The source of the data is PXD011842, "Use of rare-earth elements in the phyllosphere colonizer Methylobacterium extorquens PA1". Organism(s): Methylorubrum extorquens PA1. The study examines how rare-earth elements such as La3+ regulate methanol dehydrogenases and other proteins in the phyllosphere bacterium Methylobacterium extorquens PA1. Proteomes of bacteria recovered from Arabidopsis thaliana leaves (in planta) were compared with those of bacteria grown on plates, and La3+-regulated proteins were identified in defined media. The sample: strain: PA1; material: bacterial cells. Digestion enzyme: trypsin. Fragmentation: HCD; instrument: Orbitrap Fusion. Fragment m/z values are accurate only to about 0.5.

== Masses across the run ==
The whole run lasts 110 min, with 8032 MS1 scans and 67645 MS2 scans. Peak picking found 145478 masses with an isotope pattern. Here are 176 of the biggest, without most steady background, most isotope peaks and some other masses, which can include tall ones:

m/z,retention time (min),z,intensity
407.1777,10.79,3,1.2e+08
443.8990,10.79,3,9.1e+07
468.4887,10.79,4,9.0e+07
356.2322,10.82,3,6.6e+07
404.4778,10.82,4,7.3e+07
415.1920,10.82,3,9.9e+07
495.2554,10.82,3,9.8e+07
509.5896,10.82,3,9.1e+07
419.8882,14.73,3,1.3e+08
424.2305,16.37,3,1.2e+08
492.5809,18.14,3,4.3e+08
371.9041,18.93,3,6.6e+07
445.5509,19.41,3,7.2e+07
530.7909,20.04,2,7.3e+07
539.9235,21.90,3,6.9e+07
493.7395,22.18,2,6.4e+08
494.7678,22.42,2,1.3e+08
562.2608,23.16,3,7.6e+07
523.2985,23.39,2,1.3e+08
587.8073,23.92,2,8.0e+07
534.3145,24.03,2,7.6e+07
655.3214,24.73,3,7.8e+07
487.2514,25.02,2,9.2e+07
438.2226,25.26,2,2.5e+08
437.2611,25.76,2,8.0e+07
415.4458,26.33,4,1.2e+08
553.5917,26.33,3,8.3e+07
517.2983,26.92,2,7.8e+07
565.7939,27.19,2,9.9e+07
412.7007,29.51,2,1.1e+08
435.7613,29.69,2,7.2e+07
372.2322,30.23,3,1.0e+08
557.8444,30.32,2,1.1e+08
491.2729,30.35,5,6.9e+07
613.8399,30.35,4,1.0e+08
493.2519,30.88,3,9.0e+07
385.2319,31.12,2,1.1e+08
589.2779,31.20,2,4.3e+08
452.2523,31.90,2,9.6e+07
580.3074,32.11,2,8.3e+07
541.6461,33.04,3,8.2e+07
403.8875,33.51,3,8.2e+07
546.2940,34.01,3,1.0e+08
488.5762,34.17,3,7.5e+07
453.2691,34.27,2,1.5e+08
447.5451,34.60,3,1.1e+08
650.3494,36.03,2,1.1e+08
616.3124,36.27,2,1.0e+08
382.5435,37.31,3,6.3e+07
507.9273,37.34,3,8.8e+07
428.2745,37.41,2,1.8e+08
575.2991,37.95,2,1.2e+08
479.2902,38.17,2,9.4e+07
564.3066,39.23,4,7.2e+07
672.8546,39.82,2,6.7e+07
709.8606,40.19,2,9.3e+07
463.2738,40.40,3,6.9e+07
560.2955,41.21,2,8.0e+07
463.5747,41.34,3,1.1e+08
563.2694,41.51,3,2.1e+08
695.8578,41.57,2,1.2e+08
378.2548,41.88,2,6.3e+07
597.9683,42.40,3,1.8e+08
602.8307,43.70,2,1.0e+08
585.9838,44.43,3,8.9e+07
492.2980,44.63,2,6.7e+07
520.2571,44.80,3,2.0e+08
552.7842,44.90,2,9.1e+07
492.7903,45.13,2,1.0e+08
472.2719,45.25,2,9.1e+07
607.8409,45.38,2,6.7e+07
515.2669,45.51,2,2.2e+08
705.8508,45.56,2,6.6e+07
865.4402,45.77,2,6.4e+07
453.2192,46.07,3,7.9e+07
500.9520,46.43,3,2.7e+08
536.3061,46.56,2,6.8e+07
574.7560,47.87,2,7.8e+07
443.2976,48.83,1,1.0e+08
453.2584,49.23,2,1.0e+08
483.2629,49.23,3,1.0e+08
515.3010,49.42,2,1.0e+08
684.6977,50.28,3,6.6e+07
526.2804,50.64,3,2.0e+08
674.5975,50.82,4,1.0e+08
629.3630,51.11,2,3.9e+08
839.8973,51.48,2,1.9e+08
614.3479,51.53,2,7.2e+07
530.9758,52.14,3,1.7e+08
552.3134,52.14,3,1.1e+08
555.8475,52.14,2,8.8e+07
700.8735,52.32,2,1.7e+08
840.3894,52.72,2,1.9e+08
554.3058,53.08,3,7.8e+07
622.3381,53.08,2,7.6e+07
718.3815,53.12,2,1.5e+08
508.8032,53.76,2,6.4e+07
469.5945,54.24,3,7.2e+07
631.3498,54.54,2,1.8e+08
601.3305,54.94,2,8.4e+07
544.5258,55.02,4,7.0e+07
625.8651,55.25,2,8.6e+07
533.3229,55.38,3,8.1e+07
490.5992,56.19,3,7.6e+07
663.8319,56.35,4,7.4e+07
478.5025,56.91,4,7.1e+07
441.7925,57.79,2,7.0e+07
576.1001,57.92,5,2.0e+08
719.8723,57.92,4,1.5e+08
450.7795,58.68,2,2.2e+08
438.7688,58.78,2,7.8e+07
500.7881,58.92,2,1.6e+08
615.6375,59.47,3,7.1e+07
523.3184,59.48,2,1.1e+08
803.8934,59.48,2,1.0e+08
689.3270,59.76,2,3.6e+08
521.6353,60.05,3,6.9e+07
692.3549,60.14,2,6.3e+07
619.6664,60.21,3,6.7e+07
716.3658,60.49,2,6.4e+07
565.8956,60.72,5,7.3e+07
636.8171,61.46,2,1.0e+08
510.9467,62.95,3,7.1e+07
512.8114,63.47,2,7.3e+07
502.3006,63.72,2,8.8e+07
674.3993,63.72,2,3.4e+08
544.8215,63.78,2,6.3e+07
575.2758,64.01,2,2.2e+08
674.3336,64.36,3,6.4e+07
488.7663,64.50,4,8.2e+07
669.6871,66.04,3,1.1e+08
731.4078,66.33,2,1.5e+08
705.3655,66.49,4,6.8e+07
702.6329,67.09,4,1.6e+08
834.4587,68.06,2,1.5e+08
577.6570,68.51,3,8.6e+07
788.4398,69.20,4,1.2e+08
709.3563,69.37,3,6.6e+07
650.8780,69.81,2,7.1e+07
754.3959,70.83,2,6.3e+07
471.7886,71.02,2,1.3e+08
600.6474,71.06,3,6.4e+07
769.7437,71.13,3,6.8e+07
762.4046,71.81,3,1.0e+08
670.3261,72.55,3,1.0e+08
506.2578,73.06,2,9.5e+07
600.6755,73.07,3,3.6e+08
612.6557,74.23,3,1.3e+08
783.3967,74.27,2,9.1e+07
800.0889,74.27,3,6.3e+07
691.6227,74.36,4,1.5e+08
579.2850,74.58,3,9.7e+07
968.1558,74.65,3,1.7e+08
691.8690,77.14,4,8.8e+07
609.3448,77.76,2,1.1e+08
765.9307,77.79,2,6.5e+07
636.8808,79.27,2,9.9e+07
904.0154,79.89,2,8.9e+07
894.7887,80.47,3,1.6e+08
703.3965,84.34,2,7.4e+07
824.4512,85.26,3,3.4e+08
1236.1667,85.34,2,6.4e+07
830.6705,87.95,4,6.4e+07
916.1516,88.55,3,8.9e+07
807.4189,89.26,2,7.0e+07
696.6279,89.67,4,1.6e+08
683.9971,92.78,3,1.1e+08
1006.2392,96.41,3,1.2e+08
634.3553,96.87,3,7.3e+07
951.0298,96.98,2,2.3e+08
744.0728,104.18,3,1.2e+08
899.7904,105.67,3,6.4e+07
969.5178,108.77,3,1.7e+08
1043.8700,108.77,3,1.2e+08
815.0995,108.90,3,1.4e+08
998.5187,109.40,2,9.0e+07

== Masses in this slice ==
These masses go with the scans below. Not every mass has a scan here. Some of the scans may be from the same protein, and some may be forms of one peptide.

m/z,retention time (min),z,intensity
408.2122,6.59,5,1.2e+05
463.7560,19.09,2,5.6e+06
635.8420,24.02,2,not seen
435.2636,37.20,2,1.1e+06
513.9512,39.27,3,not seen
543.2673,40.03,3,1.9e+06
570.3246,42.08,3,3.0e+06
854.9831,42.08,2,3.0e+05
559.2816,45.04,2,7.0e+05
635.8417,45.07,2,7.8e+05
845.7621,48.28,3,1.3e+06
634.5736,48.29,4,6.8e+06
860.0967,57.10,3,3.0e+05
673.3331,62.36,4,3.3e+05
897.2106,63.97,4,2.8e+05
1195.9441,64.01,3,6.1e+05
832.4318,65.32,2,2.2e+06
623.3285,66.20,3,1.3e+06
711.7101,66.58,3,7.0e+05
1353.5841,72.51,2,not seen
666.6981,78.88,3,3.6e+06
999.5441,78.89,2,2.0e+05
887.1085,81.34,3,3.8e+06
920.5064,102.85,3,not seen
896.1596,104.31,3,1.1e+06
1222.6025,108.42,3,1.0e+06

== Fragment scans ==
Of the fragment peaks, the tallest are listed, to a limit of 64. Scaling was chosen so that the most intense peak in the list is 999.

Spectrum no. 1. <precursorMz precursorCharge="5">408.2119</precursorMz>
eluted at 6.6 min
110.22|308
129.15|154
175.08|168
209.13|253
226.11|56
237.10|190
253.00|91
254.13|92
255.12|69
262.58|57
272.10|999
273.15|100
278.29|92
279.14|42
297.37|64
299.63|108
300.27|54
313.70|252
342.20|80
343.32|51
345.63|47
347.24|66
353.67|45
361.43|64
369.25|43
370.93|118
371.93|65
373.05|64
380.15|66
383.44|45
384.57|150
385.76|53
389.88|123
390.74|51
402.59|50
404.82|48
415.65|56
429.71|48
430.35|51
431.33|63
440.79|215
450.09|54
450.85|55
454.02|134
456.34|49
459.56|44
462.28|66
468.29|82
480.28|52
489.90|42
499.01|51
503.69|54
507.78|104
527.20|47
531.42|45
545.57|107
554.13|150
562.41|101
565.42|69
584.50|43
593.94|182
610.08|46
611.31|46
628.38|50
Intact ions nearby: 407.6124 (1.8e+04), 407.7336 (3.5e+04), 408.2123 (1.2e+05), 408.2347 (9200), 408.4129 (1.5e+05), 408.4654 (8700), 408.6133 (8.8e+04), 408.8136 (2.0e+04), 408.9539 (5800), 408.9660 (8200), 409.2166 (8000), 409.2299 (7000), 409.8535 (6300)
Peak identities: no assignments
Top hit: no reliable match

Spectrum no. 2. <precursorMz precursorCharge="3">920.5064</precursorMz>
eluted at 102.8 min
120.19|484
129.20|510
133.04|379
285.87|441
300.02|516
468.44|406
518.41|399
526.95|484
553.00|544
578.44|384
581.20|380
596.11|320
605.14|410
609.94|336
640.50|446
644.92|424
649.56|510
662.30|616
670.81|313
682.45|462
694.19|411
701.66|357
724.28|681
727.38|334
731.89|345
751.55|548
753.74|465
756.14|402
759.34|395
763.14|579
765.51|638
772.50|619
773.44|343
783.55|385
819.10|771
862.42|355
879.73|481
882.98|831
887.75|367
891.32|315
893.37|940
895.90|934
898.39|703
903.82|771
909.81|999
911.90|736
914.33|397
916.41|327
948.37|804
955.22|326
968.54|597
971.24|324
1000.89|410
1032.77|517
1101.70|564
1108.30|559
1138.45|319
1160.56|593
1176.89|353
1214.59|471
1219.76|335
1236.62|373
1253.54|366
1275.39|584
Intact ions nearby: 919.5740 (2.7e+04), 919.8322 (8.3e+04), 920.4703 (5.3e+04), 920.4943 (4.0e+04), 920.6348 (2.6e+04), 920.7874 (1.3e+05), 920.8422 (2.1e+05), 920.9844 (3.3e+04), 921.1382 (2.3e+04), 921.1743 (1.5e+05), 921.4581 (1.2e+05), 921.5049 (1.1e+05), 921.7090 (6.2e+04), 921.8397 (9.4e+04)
Peak identities: 701.66 is y7, 772.50 is y8 +A, 1101.70 is y11 +TDI, 1214.59 is y12 +I, 763.14 is y16(2+), 911.90 is y19(2+) +IAN, 724.28 is b14(2+), 120.19 is imm. F
Top hit: TKAIFC[Carbamidomethyl]ESIANPGGVITDIAALSVIAK (0.80)
Protein: O-acetylhomoserine/O-acetylserine sulfhydrylase (Mchl_2764, B7KPL7, Methylorubrum extorquens), if the peptide is right

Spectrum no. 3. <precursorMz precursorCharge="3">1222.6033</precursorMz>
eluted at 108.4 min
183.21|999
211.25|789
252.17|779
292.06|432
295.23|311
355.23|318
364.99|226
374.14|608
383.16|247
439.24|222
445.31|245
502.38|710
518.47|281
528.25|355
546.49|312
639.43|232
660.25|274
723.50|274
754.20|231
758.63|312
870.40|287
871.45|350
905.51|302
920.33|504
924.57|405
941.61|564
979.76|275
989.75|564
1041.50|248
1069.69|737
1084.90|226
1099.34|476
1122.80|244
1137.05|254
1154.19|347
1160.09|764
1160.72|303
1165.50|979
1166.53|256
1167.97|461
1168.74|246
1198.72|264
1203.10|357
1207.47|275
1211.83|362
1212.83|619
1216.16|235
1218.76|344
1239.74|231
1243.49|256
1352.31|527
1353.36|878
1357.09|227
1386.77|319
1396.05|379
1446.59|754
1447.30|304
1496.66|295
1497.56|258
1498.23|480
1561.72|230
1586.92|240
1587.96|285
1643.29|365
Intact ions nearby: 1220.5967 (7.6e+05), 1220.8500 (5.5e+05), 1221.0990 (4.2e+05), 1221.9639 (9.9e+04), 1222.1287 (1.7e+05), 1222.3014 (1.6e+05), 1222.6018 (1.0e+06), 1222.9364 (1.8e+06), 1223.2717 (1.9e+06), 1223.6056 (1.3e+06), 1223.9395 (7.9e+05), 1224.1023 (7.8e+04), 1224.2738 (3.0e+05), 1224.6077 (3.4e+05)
Peak identities: 439.24 is y3 +YTR, 723.50 is y6 +GNI, 870.40 is y7 +F, 941.61 is y8 +A, 1069.69 is y9 +Q, 1239.74 is y11 +GL, 1386.77 is y12 +F, 1586.92 is y14 +SL, 1352.31 is y24(2+), 1396.05 is y25(2+) +S, 1446.59 is y26(2+) +T, 1496.66 is y27(2+) +T, 1165.50 is y31(3+), 383.16 is b4, 546.49 is b5 +Y, 252.17 is b3-H2O, 528.25 is b5-H2O, 1587.96 is y14+i
Top hit: ATPIYQTTSFVFDDVDHAASLFGLQAFGNIYTR (0.90)
Protein: O-acetylhomoserine/O-acetylserine sulfhydrylase (Mchl_2764, B7KPL7, Methylorubrum extorquens)

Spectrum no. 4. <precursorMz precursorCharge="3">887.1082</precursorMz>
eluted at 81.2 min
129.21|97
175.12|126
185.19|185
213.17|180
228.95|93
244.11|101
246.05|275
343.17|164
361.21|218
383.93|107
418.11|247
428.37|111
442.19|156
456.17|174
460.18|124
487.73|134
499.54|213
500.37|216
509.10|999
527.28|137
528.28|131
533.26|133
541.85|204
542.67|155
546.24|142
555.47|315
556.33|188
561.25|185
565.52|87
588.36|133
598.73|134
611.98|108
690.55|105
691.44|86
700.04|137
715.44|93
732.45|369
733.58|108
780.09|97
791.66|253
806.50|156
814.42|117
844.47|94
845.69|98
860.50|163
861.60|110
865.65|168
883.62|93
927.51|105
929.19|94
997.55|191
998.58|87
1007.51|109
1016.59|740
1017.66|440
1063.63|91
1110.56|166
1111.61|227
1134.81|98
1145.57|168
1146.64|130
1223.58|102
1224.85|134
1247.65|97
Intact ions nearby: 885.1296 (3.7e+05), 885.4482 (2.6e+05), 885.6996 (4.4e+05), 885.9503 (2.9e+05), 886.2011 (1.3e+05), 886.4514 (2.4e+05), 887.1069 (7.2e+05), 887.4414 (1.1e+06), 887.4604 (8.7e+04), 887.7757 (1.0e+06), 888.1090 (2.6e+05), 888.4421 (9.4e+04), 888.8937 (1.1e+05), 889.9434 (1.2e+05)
Peak identities: 175.12 is y1 +R, 246.05 is y2 +A, 361.21 is y3 +D, 418.11 is y4 +G, 546.24 is y5 +Q, 732.45 is y6 +W, 1007.51 is y8 +FQ, 883.62 is b9, 442.19 is b9(2+), 997.55 is b11 +GG, 499.54 is b11(2+), 1110.56 is b12 +L, 1223.58 is b13 +I, 343.17 is y3-H2O, 860.50 is y7 or y16(2+), 733.58 is y6+i, 998.58 is b11+i
Top hit: FLGGHGNSIGGLIVDGGTFQWQGDAR (0.90)
Protein: O-acetylhomoserine/O-acetylserine sulfhydrylase (Mchl_2764, B7KPL7, Methylorubrum extorquens)

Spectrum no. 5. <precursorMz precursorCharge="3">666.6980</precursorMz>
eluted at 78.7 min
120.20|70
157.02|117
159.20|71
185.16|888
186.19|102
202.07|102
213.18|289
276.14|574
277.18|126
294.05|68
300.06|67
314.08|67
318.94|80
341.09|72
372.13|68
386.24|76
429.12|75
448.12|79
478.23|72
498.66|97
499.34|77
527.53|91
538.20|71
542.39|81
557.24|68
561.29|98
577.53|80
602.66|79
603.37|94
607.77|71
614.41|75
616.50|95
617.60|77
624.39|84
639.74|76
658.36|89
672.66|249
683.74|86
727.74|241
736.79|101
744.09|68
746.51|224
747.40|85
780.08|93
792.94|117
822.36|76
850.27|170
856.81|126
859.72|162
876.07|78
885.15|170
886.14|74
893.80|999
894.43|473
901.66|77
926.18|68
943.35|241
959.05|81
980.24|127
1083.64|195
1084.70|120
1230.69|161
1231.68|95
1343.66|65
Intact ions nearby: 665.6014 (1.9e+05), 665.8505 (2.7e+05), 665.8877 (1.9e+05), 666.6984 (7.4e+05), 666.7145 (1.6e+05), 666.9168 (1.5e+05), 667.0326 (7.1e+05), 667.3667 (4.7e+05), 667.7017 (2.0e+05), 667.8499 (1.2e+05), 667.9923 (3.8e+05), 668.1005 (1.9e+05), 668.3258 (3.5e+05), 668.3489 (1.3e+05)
Peak identities: 276.14 is y2 +TR, 448.12 is y4 +GD, 561.29 is y5 +I, 746.51 is y7 +AN, 859.72 is y8 +L, 498.66 is y9(2+) +H, 1083.64 is y10 +S, 542.39 is y10(2+), 1230.69 is y11 +F, 1343.66 is y12 +L, 672.66 is y12(2+), 736.79 is y13(2+) +Q, 792.94 is y14(2+) +L, 850.27 is y15(2+) +N, 893.80 is y16(2+) +S, 943.35 is y17(2+) +V, 213.18 is b2 +LV, 300.06 is b3 +S, 527.53 is b5 +NL, 157.02 is y1-H2O, 658.36 is y6-NH3, 185.16 is a2, 386.24 is a4, 120.20 is imm. F, 747.40 is y7+i, 1084.70 is y10+i, 1231.68 is y11+i
Top hit: LVSNLQLFSHLANIGDTR (0.99)
Protein: O-acetylhomoserine/O-acetylserine sulfhydrylase (Mchl_2764, B7KPL7, Methylorubrum extorquens)

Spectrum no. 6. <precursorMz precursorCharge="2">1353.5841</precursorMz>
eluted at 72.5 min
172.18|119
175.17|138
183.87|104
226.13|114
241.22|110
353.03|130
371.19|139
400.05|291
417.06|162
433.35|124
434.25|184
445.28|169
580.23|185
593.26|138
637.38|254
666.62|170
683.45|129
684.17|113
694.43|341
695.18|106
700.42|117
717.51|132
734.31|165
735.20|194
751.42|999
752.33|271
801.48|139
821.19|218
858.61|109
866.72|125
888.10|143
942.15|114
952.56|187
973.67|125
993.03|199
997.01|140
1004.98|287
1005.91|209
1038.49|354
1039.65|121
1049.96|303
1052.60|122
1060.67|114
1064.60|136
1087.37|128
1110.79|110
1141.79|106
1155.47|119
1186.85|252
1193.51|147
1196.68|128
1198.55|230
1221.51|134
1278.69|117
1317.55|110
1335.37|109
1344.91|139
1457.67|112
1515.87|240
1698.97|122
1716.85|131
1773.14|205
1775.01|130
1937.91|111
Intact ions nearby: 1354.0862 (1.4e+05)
Peak identities: 175.17 is y1 +R, 433.35 is y5, 580.23 is y6 +F, 637.38 is y7 +G, 694.43 is y8 +G, 751.42 is y9 +G, 1038.49 is y12 +SSL, 1196.68 is y14 +SA, 1457.67 is y17 +GGF, 801.48 is y19(2+) +SG, 858.61 is y21(2+) +GG, 172.18 is b3 +GGG, 683.45 is b8, 734.31 is y9-NH3, 445.28 is b6-H2O, 1039.65 is y12+i
Top hit: GGGGSFGYSYGGGSGGGFSASSLGGGFGGGSR at M+1 (0.40)
Protein: Keratin, type I cytoskeletal 9 (KRT9, P35527, Homo sapiens) (or a close relative), a common contaminant, if the peptide is right

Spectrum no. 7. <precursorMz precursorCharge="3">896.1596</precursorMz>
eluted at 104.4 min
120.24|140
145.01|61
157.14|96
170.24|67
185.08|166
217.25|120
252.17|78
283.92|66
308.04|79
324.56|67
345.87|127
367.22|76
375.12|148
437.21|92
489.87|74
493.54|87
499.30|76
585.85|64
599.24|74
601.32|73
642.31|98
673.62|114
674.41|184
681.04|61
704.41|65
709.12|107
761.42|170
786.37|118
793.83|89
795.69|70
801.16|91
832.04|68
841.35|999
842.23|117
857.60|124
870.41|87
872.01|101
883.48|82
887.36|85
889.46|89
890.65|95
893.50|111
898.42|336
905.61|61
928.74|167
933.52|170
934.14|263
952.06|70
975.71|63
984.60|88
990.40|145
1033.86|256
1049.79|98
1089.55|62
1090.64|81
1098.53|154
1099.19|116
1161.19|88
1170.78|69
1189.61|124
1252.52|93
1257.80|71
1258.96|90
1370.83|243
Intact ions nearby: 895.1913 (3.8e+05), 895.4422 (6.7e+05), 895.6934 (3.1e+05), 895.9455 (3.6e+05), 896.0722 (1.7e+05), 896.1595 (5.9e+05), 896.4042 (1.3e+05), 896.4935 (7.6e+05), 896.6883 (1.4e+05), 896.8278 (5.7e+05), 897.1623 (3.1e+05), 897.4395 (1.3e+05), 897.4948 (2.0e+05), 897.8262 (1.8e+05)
Peak identities: 673.62 is y6, 786.37 is y7 +L, 857.60 is y8 +A, 928.74 is y9 +A, 1257.80 is y12 +TDI, 1370.83 is y13 +I, 841.35 is y17(2+), 898.42 is y18(2+) +N, 599.24 is y18(3+), 933.52 is y19(2+) +A, 990.40 is y20(2+) +I, 1033.86 is y21(2+) +S, 1098.53 is y22(2+) +E, 185.08 is b2 +AI, 832.04 is y17-H2O(2+), 1189.61 is a12, 157.14 is a2 or y1-H2O, 120.24 is imm. F
Top hit: AIFC[Carbamidomethyl]ESIANPGGVITDIAALSVIAKR (0.99)
Protein: O-acetylhomoserine/O-acetylserine sulfhydrylase (Mchl_2764, B7KPL7, Methylorubrum extorquens)

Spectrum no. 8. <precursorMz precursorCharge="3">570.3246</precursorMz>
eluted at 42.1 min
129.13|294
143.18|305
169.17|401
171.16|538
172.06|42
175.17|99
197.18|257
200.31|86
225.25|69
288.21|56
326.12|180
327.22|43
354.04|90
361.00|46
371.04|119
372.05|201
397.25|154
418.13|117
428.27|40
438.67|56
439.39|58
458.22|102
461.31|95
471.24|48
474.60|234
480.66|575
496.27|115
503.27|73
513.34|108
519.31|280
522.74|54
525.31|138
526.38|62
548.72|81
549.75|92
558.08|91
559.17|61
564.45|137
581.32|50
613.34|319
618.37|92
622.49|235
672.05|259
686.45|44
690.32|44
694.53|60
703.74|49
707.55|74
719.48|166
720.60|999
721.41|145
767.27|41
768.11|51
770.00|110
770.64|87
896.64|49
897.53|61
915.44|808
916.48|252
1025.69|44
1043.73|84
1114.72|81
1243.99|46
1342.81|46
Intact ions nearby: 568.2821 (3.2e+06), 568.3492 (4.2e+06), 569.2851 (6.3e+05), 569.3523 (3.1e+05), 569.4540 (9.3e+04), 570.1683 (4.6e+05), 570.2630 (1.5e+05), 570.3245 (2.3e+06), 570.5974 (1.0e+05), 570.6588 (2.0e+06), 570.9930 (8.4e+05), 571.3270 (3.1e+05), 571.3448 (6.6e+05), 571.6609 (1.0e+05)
Peak identities: 175.17 is y1 +R, 418.13 is y4 +GAD, 519.31 is y5 +T, 618.37 is y6 +V, 719.48 is y7 +T, 915.44 is y9 +PV, 458.22 is y9(2+), 1043.73 is y10 +K, 1114.72 is y11 +A, 558.08 is y11(2+), 622.49 is y12(2+) +E, 1342.81 is y13 +V, 672.05 is y13(2+), 720.60 is y14(2+) +P, 480.66 is y14(3+), 770.00 is y15(2+) +V, 171.16 is b2 +AV, 496.27 is b10(2+), 768.11 is b16(2+), 897.53 is y9-H2O, 1025.69 is y10-H2O, 513.34 is y10-H2O(2+), 613.34 is y12-H2O(2+), 143.18 is a2, 564.45 is prec-H2O(3+), 916.48 is y9+i
Top hit: AVVPVEAKPVTVTGADR (0.99)
Protein: DUF3618 domain-containing protein (BK022_06145, A0A1S1PBI9, Methylorubrum extorquens)

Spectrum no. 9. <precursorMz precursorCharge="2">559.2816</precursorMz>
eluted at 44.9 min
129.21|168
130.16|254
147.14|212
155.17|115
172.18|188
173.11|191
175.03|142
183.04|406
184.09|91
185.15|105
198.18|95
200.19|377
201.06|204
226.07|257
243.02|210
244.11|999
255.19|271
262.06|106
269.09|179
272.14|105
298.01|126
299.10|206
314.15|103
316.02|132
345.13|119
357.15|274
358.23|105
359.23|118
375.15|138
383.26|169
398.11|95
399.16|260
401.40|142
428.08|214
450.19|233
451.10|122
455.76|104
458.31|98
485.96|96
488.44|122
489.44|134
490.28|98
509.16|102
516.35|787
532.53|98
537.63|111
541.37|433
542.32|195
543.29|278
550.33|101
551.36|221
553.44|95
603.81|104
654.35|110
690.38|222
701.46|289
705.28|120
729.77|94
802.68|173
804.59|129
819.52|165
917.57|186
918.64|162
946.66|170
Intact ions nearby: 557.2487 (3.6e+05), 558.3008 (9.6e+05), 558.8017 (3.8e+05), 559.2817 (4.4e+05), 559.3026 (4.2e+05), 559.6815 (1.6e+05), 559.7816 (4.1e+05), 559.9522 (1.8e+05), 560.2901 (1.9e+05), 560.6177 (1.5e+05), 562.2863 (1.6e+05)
Peak identities: 147.14 is y1 +K, 244.11 is y2 +P, 357.15 is y3 +L, 541.37 is y5 +LA, 701.46 is y6 +C[Carbamidomethyl], 917.57 is y8 +DT, 316.02 is b3 +EAD, 690.38 is b6 +TC[Carbamidomethyl]L, 226.07 is y2-H2O, 183.04 is b2-H2O, 298.01 is b3-H2O, 399.16 is b4-H2O, 173.11 is a2, 550.33 is prec-H2O(2+), 542.32 is y5+i
Top hit: EADTC[Carbamidomethyl]LALPK (0.99)
Protein: KpsF/GutQ family protein (BK022_27585, A0A1S1NF75, Methylorubrum extorquens)

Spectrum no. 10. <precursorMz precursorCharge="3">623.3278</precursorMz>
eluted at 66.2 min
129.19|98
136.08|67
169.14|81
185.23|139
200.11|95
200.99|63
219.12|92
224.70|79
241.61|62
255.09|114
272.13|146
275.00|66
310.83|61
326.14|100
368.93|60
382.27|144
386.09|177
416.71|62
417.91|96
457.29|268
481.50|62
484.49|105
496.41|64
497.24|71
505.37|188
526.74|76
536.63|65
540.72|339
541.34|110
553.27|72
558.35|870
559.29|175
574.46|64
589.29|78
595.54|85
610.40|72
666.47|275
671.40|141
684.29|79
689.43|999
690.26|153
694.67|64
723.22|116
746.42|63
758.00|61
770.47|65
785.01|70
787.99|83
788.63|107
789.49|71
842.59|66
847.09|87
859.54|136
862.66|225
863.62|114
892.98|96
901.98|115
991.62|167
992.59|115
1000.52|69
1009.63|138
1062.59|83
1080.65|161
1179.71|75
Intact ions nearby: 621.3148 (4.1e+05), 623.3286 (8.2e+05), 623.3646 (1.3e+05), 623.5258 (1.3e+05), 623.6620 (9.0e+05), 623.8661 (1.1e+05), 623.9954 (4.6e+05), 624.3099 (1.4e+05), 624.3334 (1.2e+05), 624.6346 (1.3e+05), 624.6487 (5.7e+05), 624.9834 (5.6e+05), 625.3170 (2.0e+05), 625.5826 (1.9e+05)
Peak identities: 457.29 is y4, 558.35 is y5 +T, 689.43 is y6 +M, 788.63 is y7 +V, 859.54 is y8 +A, 785.01 is y14(2+), 1009.63 is b9, 505.37 is b9(2+), 1080.65 is b10 +A, 540.72 is b10(2+), 1179.71 is b11 +V, 671.40 is y6-H2O, 770.47 is y7-H2O, 842.59 is y8-NH3, 169.14 is b2-H2O, 553.27 is b5-H2O, 666.47 is b6-H2O, 991.62 is b9-H2O, 496.41 is b9-H2O(2+), 1062.59 is b10-H2O, 272.13 is y2 or a3, 559.29 is y5+i, 690.26 is y6+i, 992.59 is b9-H2O+i
Top hit: EGLDRLPVEAVMTANPR (0.99)
Protein: KpsF/GutQ family protein (BK022_27585, A0A1S1NF75, Methylorubrum extorquens)

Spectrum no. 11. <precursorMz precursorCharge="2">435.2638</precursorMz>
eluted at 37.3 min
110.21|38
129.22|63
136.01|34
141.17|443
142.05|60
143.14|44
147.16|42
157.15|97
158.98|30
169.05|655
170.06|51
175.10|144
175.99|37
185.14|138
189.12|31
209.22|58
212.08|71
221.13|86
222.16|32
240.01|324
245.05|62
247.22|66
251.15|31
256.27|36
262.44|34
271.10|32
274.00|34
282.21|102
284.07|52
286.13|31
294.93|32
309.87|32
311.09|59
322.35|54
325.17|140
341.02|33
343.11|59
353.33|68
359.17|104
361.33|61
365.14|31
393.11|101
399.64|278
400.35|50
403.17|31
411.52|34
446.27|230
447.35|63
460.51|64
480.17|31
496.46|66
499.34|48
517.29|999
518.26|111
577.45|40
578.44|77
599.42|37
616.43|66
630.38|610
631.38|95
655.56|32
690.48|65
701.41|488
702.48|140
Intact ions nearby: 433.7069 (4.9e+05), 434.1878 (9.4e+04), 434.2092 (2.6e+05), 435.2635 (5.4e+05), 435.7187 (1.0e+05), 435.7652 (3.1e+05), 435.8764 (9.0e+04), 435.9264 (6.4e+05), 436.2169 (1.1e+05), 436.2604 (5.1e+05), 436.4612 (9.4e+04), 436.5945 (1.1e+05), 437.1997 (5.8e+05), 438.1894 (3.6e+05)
Peak identities: 175.10 is y1 +R, 359.17 is y3 +AL, 446.27 is y4 +S, 517.29 is y5 +A, 630.38 is y6 +I, 701.41 is y7 +A, 399.64 is y8(2+) +P, 169.05 is b2 +AP, 240.01 is b3 +A, 353.33 is b4 +I, 157.15 is y1-H2O, 499.34 is y5-H2O, 141.17 is a2, 212.08 is a3, 325.17 is a4, 447.35 is y4+i, 518.26 is y5+i, 631.38 is y6+i, 702.48 is y7+i
Top hit: APAIASALR (0.99)
Protein: KpsF/GutQ family protein (BK022_27585, A0A1S1NF75, Methylorubrum extorquens)

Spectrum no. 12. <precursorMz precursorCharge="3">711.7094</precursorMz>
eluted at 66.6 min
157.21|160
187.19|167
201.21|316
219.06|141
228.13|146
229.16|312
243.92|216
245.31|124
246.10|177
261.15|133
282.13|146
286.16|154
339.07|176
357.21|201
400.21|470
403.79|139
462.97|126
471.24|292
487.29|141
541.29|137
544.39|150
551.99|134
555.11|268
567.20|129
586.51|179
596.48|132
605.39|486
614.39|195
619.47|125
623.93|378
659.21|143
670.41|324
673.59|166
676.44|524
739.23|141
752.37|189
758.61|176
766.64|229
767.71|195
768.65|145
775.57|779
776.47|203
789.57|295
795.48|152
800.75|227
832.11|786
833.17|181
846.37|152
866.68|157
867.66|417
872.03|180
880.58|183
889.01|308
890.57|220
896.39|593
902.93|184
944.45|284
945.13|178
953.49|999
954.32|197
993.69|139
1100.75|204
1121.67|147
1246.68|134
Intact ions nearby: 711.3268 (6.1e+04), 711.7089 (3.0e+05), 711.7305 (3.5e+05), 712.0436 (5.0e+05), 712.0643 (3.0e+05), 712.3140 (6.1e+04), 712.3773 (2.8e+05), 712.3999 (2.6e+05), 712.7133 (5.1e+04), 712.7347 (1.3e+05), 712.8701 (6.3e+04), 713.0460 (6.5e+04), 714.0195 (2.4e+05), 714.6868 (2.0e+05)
Peak identities: no assignments
Top hit: no reliable match

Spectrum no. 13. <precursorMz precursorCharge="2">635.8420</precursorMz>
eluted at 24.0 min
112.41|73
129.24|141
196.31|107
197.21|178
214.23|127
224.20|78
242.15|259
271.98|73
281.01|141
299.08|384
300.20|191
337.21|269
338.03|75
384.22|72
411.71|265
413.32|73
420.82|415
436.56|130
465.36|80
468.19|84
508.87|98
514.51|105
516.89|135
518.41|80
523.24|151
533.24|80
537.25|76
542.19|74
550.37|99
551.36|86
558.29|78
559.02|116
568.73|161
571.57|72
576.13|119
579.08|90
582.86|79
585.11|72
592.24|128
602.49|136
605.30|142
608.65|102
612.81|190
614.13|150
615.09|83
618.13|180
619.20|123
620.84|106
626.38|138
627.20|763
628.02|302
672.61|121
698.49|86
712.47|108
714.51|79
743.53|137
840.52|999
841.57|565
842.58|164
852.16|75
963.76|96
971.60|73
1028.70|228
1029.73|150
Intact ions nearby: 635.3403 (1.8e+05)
Peak identities: 514.51 is y5, 672.61 is y7 +TG, 743.53 is y8 +A, 840.52 is y9 +P, 420.82 is y9(2+), 971.60 is y10 +M, 1028.70 is y11 +G, 242.15 is b2 +QL, 299.08 is b3 +G, 129.24 is y1-H2O, 224.20 is b2-H2O, 413.32 is b4-NH3, 214.23 is a2, 626.38 is prec-H2O(2+), 627.20 is prec-NH3(2+), 841.57 is y9+i, 1029.73 is y11+i
Top hit: QLGMPATGRPGGK at M+1 (0.90)
Protein: Lytic murein transglycosylase (BK022_13085, A0A1S1P5H7, Methylorubrum extorquens)

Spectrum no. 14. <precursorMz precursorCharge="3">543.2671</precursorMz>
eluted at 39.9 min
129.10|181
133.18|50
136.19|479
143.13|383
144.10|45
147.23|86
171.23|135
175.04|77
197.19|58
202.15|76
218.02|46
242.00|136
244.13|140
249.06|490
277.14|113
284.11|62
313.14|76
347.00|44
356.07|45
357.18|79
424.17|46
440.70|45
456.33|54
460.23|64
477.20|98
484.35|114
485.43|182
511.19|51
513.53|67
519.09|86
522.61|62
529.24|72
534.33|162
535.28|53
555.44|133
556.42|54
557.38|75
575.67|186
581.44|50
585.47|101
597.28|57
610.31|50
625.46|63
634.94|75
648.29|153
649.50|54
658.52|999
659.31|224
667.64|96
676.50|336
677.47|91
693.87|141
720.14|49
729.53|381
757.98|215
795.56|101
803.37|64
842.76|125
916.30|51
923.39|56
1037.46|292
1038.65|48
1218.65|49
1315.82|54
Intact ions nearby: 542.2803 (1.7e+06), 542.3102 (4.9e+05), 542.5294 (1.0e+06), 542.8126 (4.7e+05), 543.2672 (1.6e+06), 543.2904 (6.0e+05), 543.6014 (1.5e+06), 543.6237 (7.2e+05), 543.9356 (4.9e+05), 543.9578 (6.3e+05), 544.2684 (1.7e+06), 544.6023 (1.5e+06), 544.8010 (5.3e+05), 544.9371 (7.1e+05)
Peak identities: 147.23 is y1 +K, 534.33 is y4 +HSY, 648.29 is y5 +N, 795.56 is y6 +F, 923.39 is y7 +Q, 1037.46 is y8 +N, 519.09 is y8(2+), 575.67 is y9(2+) +I, 676.50 is y12(2+) +GGS, 757.98 is y13(2+) +Y, 277.14 is b2 +LY, 129.10 is y1-H2O, 610.31 is y10-H2O(2+), 460.23 is b5-H2O, 249.06 is a2, 136.19 is imm. Y, 535.28 is y4+i, 1038.65 is y8+i
Top hit: LYGGSINQFNHSYK (0.99)
Protein: O-acetylhomoserine/O-acetylserine sulfhydrylase (Mchl_2764, B7KPL7, Methylorubrum extorquens)

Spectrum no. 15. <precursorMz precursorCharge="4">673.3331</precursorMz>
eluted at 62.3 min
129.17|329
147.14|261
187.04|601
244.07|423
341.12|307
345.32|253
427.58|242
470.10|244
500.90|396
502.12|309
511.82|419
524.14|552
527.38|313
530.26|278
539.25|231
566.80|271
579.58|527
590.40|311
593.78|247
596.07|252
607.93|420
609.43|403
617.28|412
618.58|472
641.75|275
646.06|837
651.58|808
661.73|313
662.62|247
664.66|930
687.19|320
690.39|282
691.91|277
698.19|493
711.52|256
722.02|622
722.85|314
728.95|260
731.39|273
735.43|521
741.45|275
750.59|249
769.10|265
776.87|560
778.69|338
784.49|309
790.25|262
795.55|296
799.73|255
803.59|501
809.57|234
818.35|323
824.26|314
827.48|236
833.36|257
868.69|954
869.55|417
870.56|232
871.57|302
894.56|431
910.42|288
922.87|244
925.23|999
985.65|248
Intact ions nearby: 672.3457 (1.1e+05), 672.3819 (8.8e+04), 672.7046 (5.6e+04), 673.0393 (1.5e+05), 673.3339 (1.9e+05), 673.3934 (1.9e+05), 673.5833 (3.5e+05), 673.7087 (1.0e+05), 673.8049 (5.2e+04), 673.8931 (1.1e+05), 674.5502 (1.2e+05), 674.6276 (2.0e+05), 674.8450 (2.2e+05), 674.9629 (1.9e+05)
Peak identities: 147.14 is y1 +K, 664.66 is y13(2+), 776.87 is y15(2+) +SH, 833.36 is y16(2+) +L, 868.69 is y17(2+) +A, 579.58 is y17(3+), 925.23 is y18(2+) +L, 617.28 is y18(3+), 698.19 is y20(3+) +GW, 341.12 is b4, 470.10 is b5 +E, 129.17 is y1-H2O
Top hit: [Gln->pyro-Glu]-QTAGEEGWLALSHIHNSGRPGFSAGK (0.90)
Protein: Methyltransferase type 11 (Mchl_2908, B7KQI3, Methylorubrum extorquens)

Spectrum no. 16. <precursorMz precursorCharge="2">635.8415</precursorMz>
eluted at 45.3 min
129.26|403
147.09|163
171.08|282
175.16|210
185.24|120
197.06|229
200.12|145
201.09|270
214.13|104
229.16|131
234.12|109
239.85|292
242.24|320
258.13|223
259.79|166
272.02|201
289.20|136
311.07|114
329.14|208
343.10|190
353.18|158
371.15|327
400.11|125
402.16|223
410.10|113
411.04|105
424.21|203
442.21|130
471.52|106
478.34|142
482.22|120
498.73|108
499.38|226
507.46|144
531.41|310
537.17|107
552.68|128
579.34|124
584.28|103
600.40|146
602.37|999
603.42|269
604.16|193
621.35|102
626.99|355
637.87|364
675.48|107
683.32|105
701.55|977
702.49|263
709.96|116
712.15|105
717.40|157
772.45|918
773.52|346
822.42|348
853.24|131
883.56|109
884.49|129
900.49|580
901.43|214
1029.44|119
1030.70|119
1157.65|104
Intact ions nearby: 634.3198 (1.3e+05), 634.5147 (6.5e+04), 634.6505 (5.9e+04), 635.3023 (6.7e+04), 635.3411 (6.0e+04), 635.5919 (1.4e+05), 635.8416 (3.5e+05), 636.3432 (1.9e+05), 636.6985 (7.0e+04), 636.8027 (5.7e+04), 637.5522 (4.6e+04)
Peak identities: 175.16 is y1 +R, 289.20 is y2 +N, 402.16 is y3 +I, 531.41 is y4 +E, 602.37 is y5 +A, 701.55 is y6 +V, 772.45 is y7 +A, 900.49 is y8 +Q, 1029.44 is y9 +E, 1157.65 is y11 +GA, 579.34 is y11(2+), 171.08 is b2 +LG, 242.24 is b3 +A, 371.15 is b4 +E, 499.38 is b5 +Q, 584.28 is y5-H2O, 883.56 is y8-NH3, 353.18 is b4-H2O, 482.22 is b5-NH3, 214.13 is a3, 626.99 is prec-H2O(2+), 603.42 is y5+i, 702.49 is y6+i, 773.52 is y7+i, 901.43 is y8+i
Top hit: LGAEQAVAEINR (0.99)
Protein: Branched-chain amino acid ABC transporter substrate-binding protein (KEC54_06025, A0AAX3WKA1, Methylorubrum extorquens)

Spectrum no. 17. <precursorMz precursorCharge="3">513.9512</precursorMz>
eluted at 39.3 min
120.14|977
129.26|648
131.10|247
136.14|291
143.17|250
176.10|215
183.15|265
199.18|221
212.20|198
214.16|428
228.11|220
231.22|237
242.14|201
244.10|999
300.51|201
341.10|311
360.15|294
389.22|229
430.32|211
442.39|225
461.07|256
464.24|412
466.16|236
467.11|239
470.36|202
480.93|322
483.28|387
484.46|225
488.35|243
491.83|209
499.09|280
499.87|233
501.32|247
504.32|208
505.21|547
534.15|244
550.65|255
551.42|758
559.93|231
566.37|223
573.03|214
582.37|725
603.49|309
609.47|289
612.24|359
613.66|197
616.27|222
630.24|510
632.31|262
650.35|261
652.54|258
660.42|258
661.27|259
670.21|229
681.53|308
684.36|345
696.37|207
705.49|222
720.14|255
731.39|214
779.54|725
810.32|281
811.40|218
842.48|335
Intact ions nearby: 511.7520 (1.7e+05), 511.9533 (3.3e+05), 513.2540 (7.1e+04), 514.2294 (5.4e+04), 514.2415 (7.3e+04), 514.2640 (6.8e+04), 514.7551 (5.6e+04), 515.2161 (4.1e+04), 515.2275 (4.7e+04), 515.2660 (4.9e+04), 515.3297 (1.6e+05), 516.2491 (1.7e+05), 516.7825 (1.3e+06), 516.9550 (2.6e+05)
Peak identities: 244.10 is y2 +PK, 501.32 is y5 +AAD, 616.27 is y6 +D, 731.39 is y7 +D, 483.28 is b4, 582.37 is b5 +V, 681.53 is b6 +V, 214.16 is a2, 242.14 is b2 or b4(2+), 341.10 is b6(2+) or y3-H2O, 430.32 is y4 or y8(2+)
Top hit: KLQLVVQDDAADPK (0.99)
Protein: Branched-chain amino acid ABC transporter substrate-binding protein (KEC54_06025, A0AAX3WKA1, Methylorubrum extorquens)

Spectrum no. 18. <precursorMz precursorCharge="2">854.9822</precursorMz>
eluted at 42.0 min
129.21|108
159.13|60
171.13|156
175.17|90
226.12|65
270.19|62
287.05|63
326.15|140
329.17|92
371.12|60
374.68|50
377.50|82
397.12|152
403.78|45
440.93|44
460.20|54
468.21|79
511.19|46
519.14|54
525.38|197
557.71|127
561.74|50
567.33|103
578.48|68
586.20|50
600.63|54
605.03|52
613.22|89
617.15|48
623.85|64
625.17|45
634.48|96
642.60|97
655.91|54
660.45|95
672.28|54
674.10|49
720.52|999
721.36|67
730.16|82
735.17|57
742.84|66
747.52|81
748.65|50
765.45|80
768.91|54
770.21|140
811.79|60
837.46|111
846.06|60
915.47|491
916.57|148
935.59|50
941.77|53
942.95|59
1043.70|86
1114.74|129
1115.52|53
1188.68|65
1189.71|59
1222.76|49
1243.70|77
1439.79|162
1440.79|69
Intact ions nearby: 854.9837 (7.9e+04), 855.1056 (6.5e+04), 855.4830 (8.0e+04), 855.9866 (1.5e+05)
The same neutral mass as scan 8, in a different charge state and at about the same time. Shared peaks include that scan's y1, y5, y9, y10, y11, y11(2+), y14(2+) and y15(2+).
Peak identities: 175.17 is y1 +R, 519.14 is y5, 915.47 is y9, 1043.70 is y10 +K, 1114.74 is y11 +A, 557.71 is y11(2+), 1243.70 is y12 +E, 1439.79 is y14 +PV, 720.52 is y14(2+), 770.21 is y15(2+) +V, 171.13 is b2 +AV, 270.19 is b3 +V, 567.33 is a6, 846.06 is prec-H2O(2+), 916.57 is y9+i, 1440.79 is y14+i
Top hit: AVVPVEAKPVTVTGADR (0.99)
Protein: DUF3618 domain-containing protein (BK022_06145, A0A1S1PBI9, Methylorubrum extorquens)

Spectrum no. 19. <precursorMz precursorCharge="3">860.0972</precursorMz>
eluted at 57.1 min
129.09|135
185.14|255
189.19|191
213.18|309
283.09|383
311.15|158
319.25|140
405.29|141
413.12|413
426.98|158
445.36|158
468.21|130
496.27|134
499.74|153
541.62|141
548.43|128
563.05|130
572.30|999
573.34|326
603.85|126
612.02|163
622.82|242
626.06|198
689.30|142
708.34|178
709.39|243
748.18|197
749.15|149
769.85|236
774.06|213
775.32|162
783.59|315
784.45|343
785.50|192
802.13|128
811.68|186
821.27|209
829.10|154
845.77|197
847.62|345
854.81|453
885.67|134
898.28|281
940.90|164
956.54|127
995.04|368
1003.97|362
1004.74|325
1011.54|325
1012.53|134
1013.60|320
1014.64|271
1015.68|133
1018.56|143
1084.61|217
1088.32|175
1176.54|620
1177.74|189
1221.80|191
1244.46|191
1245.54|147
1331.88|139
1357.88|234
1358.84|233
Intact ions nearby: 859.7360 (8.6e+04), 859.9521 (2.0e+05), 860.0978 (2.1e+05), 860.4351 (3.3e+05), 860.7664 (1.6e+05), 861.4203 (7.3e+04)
Peak identities: no assignments
Top hit: unidentified

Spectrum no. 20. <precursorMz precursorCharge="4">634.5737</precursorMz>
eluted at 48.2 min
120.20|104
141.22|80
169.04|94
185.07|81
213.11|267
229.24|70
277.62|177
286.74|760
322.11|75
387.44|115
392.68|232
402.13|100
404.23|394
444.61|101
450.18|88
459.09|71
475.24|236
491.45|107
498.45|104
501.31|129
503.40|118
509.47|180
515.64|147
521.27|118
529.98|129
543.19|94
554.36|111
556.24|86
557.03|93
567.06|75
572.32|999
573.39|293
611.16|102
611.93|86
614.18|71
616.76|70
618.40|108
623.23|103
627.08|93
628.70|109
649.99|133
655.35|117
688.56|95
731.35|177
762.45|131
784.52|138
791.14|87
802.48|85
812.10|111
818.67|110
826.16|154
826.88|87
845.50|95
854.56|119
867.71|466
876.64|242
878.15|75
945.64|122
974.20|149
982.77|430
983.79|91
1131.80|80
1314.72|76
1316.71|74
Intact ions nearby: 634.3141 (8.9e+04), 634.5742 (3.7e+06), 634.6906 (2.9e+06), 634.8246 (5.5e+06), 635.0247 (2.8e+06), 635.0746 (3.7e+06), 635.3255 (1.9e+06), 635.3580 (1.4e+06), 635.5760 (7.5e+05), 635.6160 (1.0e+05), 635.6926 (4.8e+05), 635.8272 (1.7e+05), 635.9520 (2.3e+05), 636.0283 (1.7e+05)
Peak identities: 404.23 is y4, 475.24 is y5 +A, 572.32 is y6 +P, 286.74 is y6(2+), 543.19 is y12(2+), 867.71 is y18(2+), 812.10 is y24(3+), 501.31 is b4, 655.35 is b6 +PG, 802.48 is b7 +F, 459.09 is b8(2+) +N, 509.47 is b9(2+) +T, 1314.72 is b12 +LAI, 826.16 is b16(2+), 876.64 is b17(2+) +T, 982.77 is b19(2+) +PD, 554.36 is y6-H2O, 1316.71 is y14-H2O, 392.68 is y8(2+) or b7-H2O(2+), 611.16 is y13(2+) or b18-H2O(3+), 120.20 is imm. F, 573.39 is y6+i
Top hit: TDRQPGFNTLAIHAGATPDPATGAR (0.99)
Protein: O-acetylhomoserine/O-acetylserine sulfhydrylase (Mchl_2764, B7KPL7, Methylorubrum extorquens)

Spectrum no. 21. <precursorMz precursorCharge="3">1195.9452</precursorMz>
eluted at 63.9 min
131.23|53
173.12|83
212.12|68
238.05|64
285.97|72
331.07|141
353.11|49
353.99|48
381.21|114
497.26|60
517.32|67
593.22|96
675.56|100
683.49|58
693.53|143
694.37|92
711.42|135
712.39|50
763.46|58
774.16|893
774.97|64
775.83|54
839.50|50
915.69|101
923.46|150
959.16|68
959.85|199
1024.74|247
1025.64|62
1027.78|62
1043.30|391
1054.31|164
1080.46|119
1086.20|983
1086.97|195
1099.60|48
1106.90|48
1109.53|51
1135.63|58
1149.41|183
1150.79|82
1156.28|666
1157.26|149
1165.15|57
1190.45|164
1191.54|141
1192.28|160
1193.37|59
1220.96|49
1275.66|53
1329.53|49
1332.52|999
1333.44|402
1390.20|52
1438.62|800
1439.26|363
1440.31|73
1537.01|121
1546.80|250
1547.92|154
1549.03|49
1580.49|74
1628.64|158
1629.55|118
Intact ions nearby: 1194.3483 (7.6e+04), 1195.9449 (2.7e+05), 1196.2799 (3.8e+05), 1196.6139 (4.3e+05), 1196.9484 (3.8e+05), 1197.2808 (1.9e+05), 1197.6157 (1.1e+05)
Peak identities: 1546.80 is y15, 774.16 is y15(2+), 915.69 is y18(2+) +PAD, 1043.30 is y21(2+) +PGT, 1156.28 is y23(2+) +PE, 1332.52 is y27(2+), 1390.20 is y28(2+) +D, 1438.62 is y29(2+) +P, 959.16 is y29(3+), 1024.74 is y31(3+) +PV, 1628.64 is y33(2+) +PS, 1086.20 is y33(3+), 173.12 is b2 +AT, 331.07 is b4 +GT, 711.42 is b8, 923.46 is b10 +PD, 1275.66 is b14, 212.12 is b3-H2O, 497.26 is b6-H2O, 693.53 is b8-H2O, 712.39 is b8+i, 1547.92 is y15+i
Top hit: ATGTPSPVPDPALAPEPGTPADPTASPPTRRPPGEIA (0.90)
Protein: General stress protein 17M-like domain-containing protein (KEC54_04070, A0AAX3WH18, Methylorubrum extorquens)

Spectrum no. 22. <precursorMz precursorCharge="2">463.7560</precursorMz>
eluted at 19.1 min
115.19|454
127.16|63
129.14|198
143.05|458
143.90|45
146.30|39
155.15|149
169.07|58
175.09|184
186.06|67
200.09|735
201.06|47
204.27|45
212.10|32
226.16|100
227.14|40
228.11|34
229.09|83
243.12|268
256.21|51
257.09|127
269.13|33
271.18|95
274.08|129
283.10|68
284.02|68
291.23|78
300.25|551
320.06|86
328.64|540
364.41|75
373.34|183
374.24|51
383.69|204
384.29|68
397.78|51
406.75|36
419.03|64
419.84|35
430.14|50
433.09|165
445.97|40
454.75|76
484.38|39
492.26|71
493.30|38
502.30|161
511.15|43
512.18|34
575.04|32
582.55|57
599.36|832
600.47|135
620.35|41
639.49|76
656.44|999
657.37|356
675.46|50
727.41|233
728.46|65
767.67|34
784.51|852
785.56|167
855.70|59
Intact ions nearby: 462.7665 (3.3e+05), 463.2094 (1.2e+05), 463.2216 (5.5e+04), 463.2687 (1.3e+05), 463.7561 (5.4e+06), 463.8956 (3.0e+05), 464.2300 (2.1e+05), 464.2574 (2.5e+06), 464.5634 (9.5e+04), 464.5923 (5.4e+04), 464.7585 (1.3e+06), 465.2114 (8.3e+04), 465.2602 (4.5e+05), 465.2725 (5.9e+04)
Peak identities: 175.09 is y1 +R, 274.08 is y2 +V, 373.34 is y3 +V, 502.30 is y4 +E, 599.36 is y5 +P, 300.25 is y5(2+), 656.44 is y6 +G, 328.64 is y6(2+), 727.41 is y7 +A, 784.51 is y8 +G, 143.05 is b2 +AA, 200.09 is b3 +G, 271.18 is b4 +A, 256.21 is y2-H2O, 257.09 is y2-NH3, 484.38 is y4-H2O, 383.69 is y8-H2O(2+), 115.19 is a2, 243.12 is a4, 454.75 is prec-H2O(2+), 374.24 is y3+i, 600.47 is y5+i, 657.37 is y6+i, 728.46 is y7+i, 785.56 is y8+i
Top hit: AAGAGPEVVR (0.99)
Protein: O-acetylhomoserine/O-acetylserine sulfhydrylase (Mchl_2764, B7KPL7, Methylorubrum extorquens)

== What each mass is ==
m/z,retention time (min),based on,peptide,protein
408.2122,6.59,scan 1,not assigned,-
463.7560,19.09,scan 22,AAGAGPEVVR,O-acetylhomoserine/O-acetylserine sulfhydrylase (B7KPL7)
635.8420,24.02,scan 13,QLGMPATGRPGGK at M+1,Lytic murein transglycosylase (A0A1S1P5H7)
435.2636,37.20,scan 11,APAIASALR,KpsF/GutQ family protein (A0A1S1NF75)
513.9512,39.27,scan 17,KLQLVVQDDAADPK,Branched-chain amino acid ABC transporter substrate-binding protein (A0AAX3WKA1)
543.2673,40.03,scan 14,LYGGSINQFNHSYK,O-acetylhomoserine/O-acetylserine sulfhydrylase (B7KPL7)
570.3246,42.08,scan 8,AVVPVEAKPVTVTGADR,DUF3618 domain-containing protein (A0A1S1PBI9)
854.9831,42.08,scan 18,AVVPVEAKPVTVTGADR,DUF3618 domain-containing protein (A0A1S1PBI9)
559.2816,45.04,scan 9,EADTC[Carbamidomethyl]LALPK,KpsF/GutQ family protein (A0A1S1NF75)
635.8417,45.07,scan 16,LGAEQAVAEINR,Branched-chain amino acid ABC transporter substrate-binding protein (A0AAX3WKA1)
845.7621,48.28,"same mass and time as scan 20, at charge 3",TDRQPGFNTLAIHAGATPDPATGAR,O-acetylhomoserine/O-acetylserine sulfhydrylase (B7KPL7)
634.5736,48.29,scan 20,TDRQPGFNTLAIHAGATPDPATGAR,O-acetylhomoserine/O-acetylserine sulfhydrylase (B7KPL7)
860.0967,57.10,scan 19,not assigned,-
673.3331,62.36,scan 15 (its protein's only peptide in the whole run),[Gln->pyro-Glu]-QTAGEEGWLALSHIHNSGRPGFSAGK,Methyltransferase type 11 (B7KQI3) (rests on one peptide)
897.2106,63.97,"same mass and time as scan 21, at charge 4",ATGTPSPVPDPALAPEPGTPADPTASPPTRRPPGEIA,General stress protein 17M-like domain-containing protein (A0AAX3WH18)
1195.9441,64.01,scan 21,ATGTPSPVPDPALAPEPGTPADPTASPPTRRPPGEIA,General stress protein 17M-like domain-containing protein (A0AAX3WH18)
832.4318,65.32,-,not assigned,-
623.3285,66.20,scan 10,EGLDRLPVEAVMTANPR,KpsF/GutQ family protein (A0A1S1NF75)
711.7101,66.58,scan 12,not assigned,-
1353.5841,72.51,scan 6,GGGGSFGYSYGGGSGGGFSASSLGGGFGGGSR at M+1 (only a guess),"KRT9 of Homo sapiens (or a close relative), a contaminant, if the peptide is right"
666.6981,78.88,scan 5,LVSNLQLFSHLANIGDTR,O-acetylhomoserine/O-acetylserine sulfhydrylase (B7KPL7)
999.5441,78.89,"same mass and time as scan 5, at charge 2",LVSNLQLFSHLANIGDTR,O-acetylhomoserine/O-acetylserine sulfhydrylase (B7KPL7)
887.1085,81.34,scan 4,FLGGHGNSIGGLIVDGGTFQWQGDAR,O-acetylhomoserine/O-acetylserine sulfhydrylase (B7KPL7)
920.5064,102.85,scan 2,TKAIFC[Carbamidomethyl]ESIANPGGVITDIAALSVIAK (uncertain),"O-acetylhomoserine/O-acetylserine sulfhydrylase (B7KPL7), if the peptide is right"
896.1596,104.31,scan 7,AIFC[Carbamidomethyl]ESIANPGGVITDIAALSVIAKR,O-acetylhomoserine/O-acetylserine sulfhydrylase (B7KPL7)
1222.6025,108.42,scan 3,ATPIYQTTSFVFDDVDHAASLFGLQAFGNIYTR,O-acetylhomoserine/O-acetylserine sulfhydrylase (B7KPL7)

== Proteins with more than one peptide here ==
- Scans 3, 4, 5, 7, 14, 20 and 22: 7 peptides of O-acetylhomoserine/O-acetylserine sulfhydrylase (Mchl_2764, B7KPL7, Methylorubrum extorquens). These scans cover residues 2-59, 111-124, 151-176, 210-235, 358-375 and 396-405 of its 426 residues. Scan 2 may belong here too.
- Scans 9, 10 and 11: 3 peptides of KpsF/GutQ family protein (BK022_27585, A0A1S1NF75, Methylorubrum extorquens). These scans cover residues 19-27, 153-162 and 278-294 of its 340 residues.
- Scans 16 and 17: 2 peptides of Branched-chain amino acid ABC transporter substrate-binding protein (KEC54_06025, A0AAX3WKA1, Methylorubrum extorquens). These scans cover residues 46-57 and 65-78 of its 370 residues.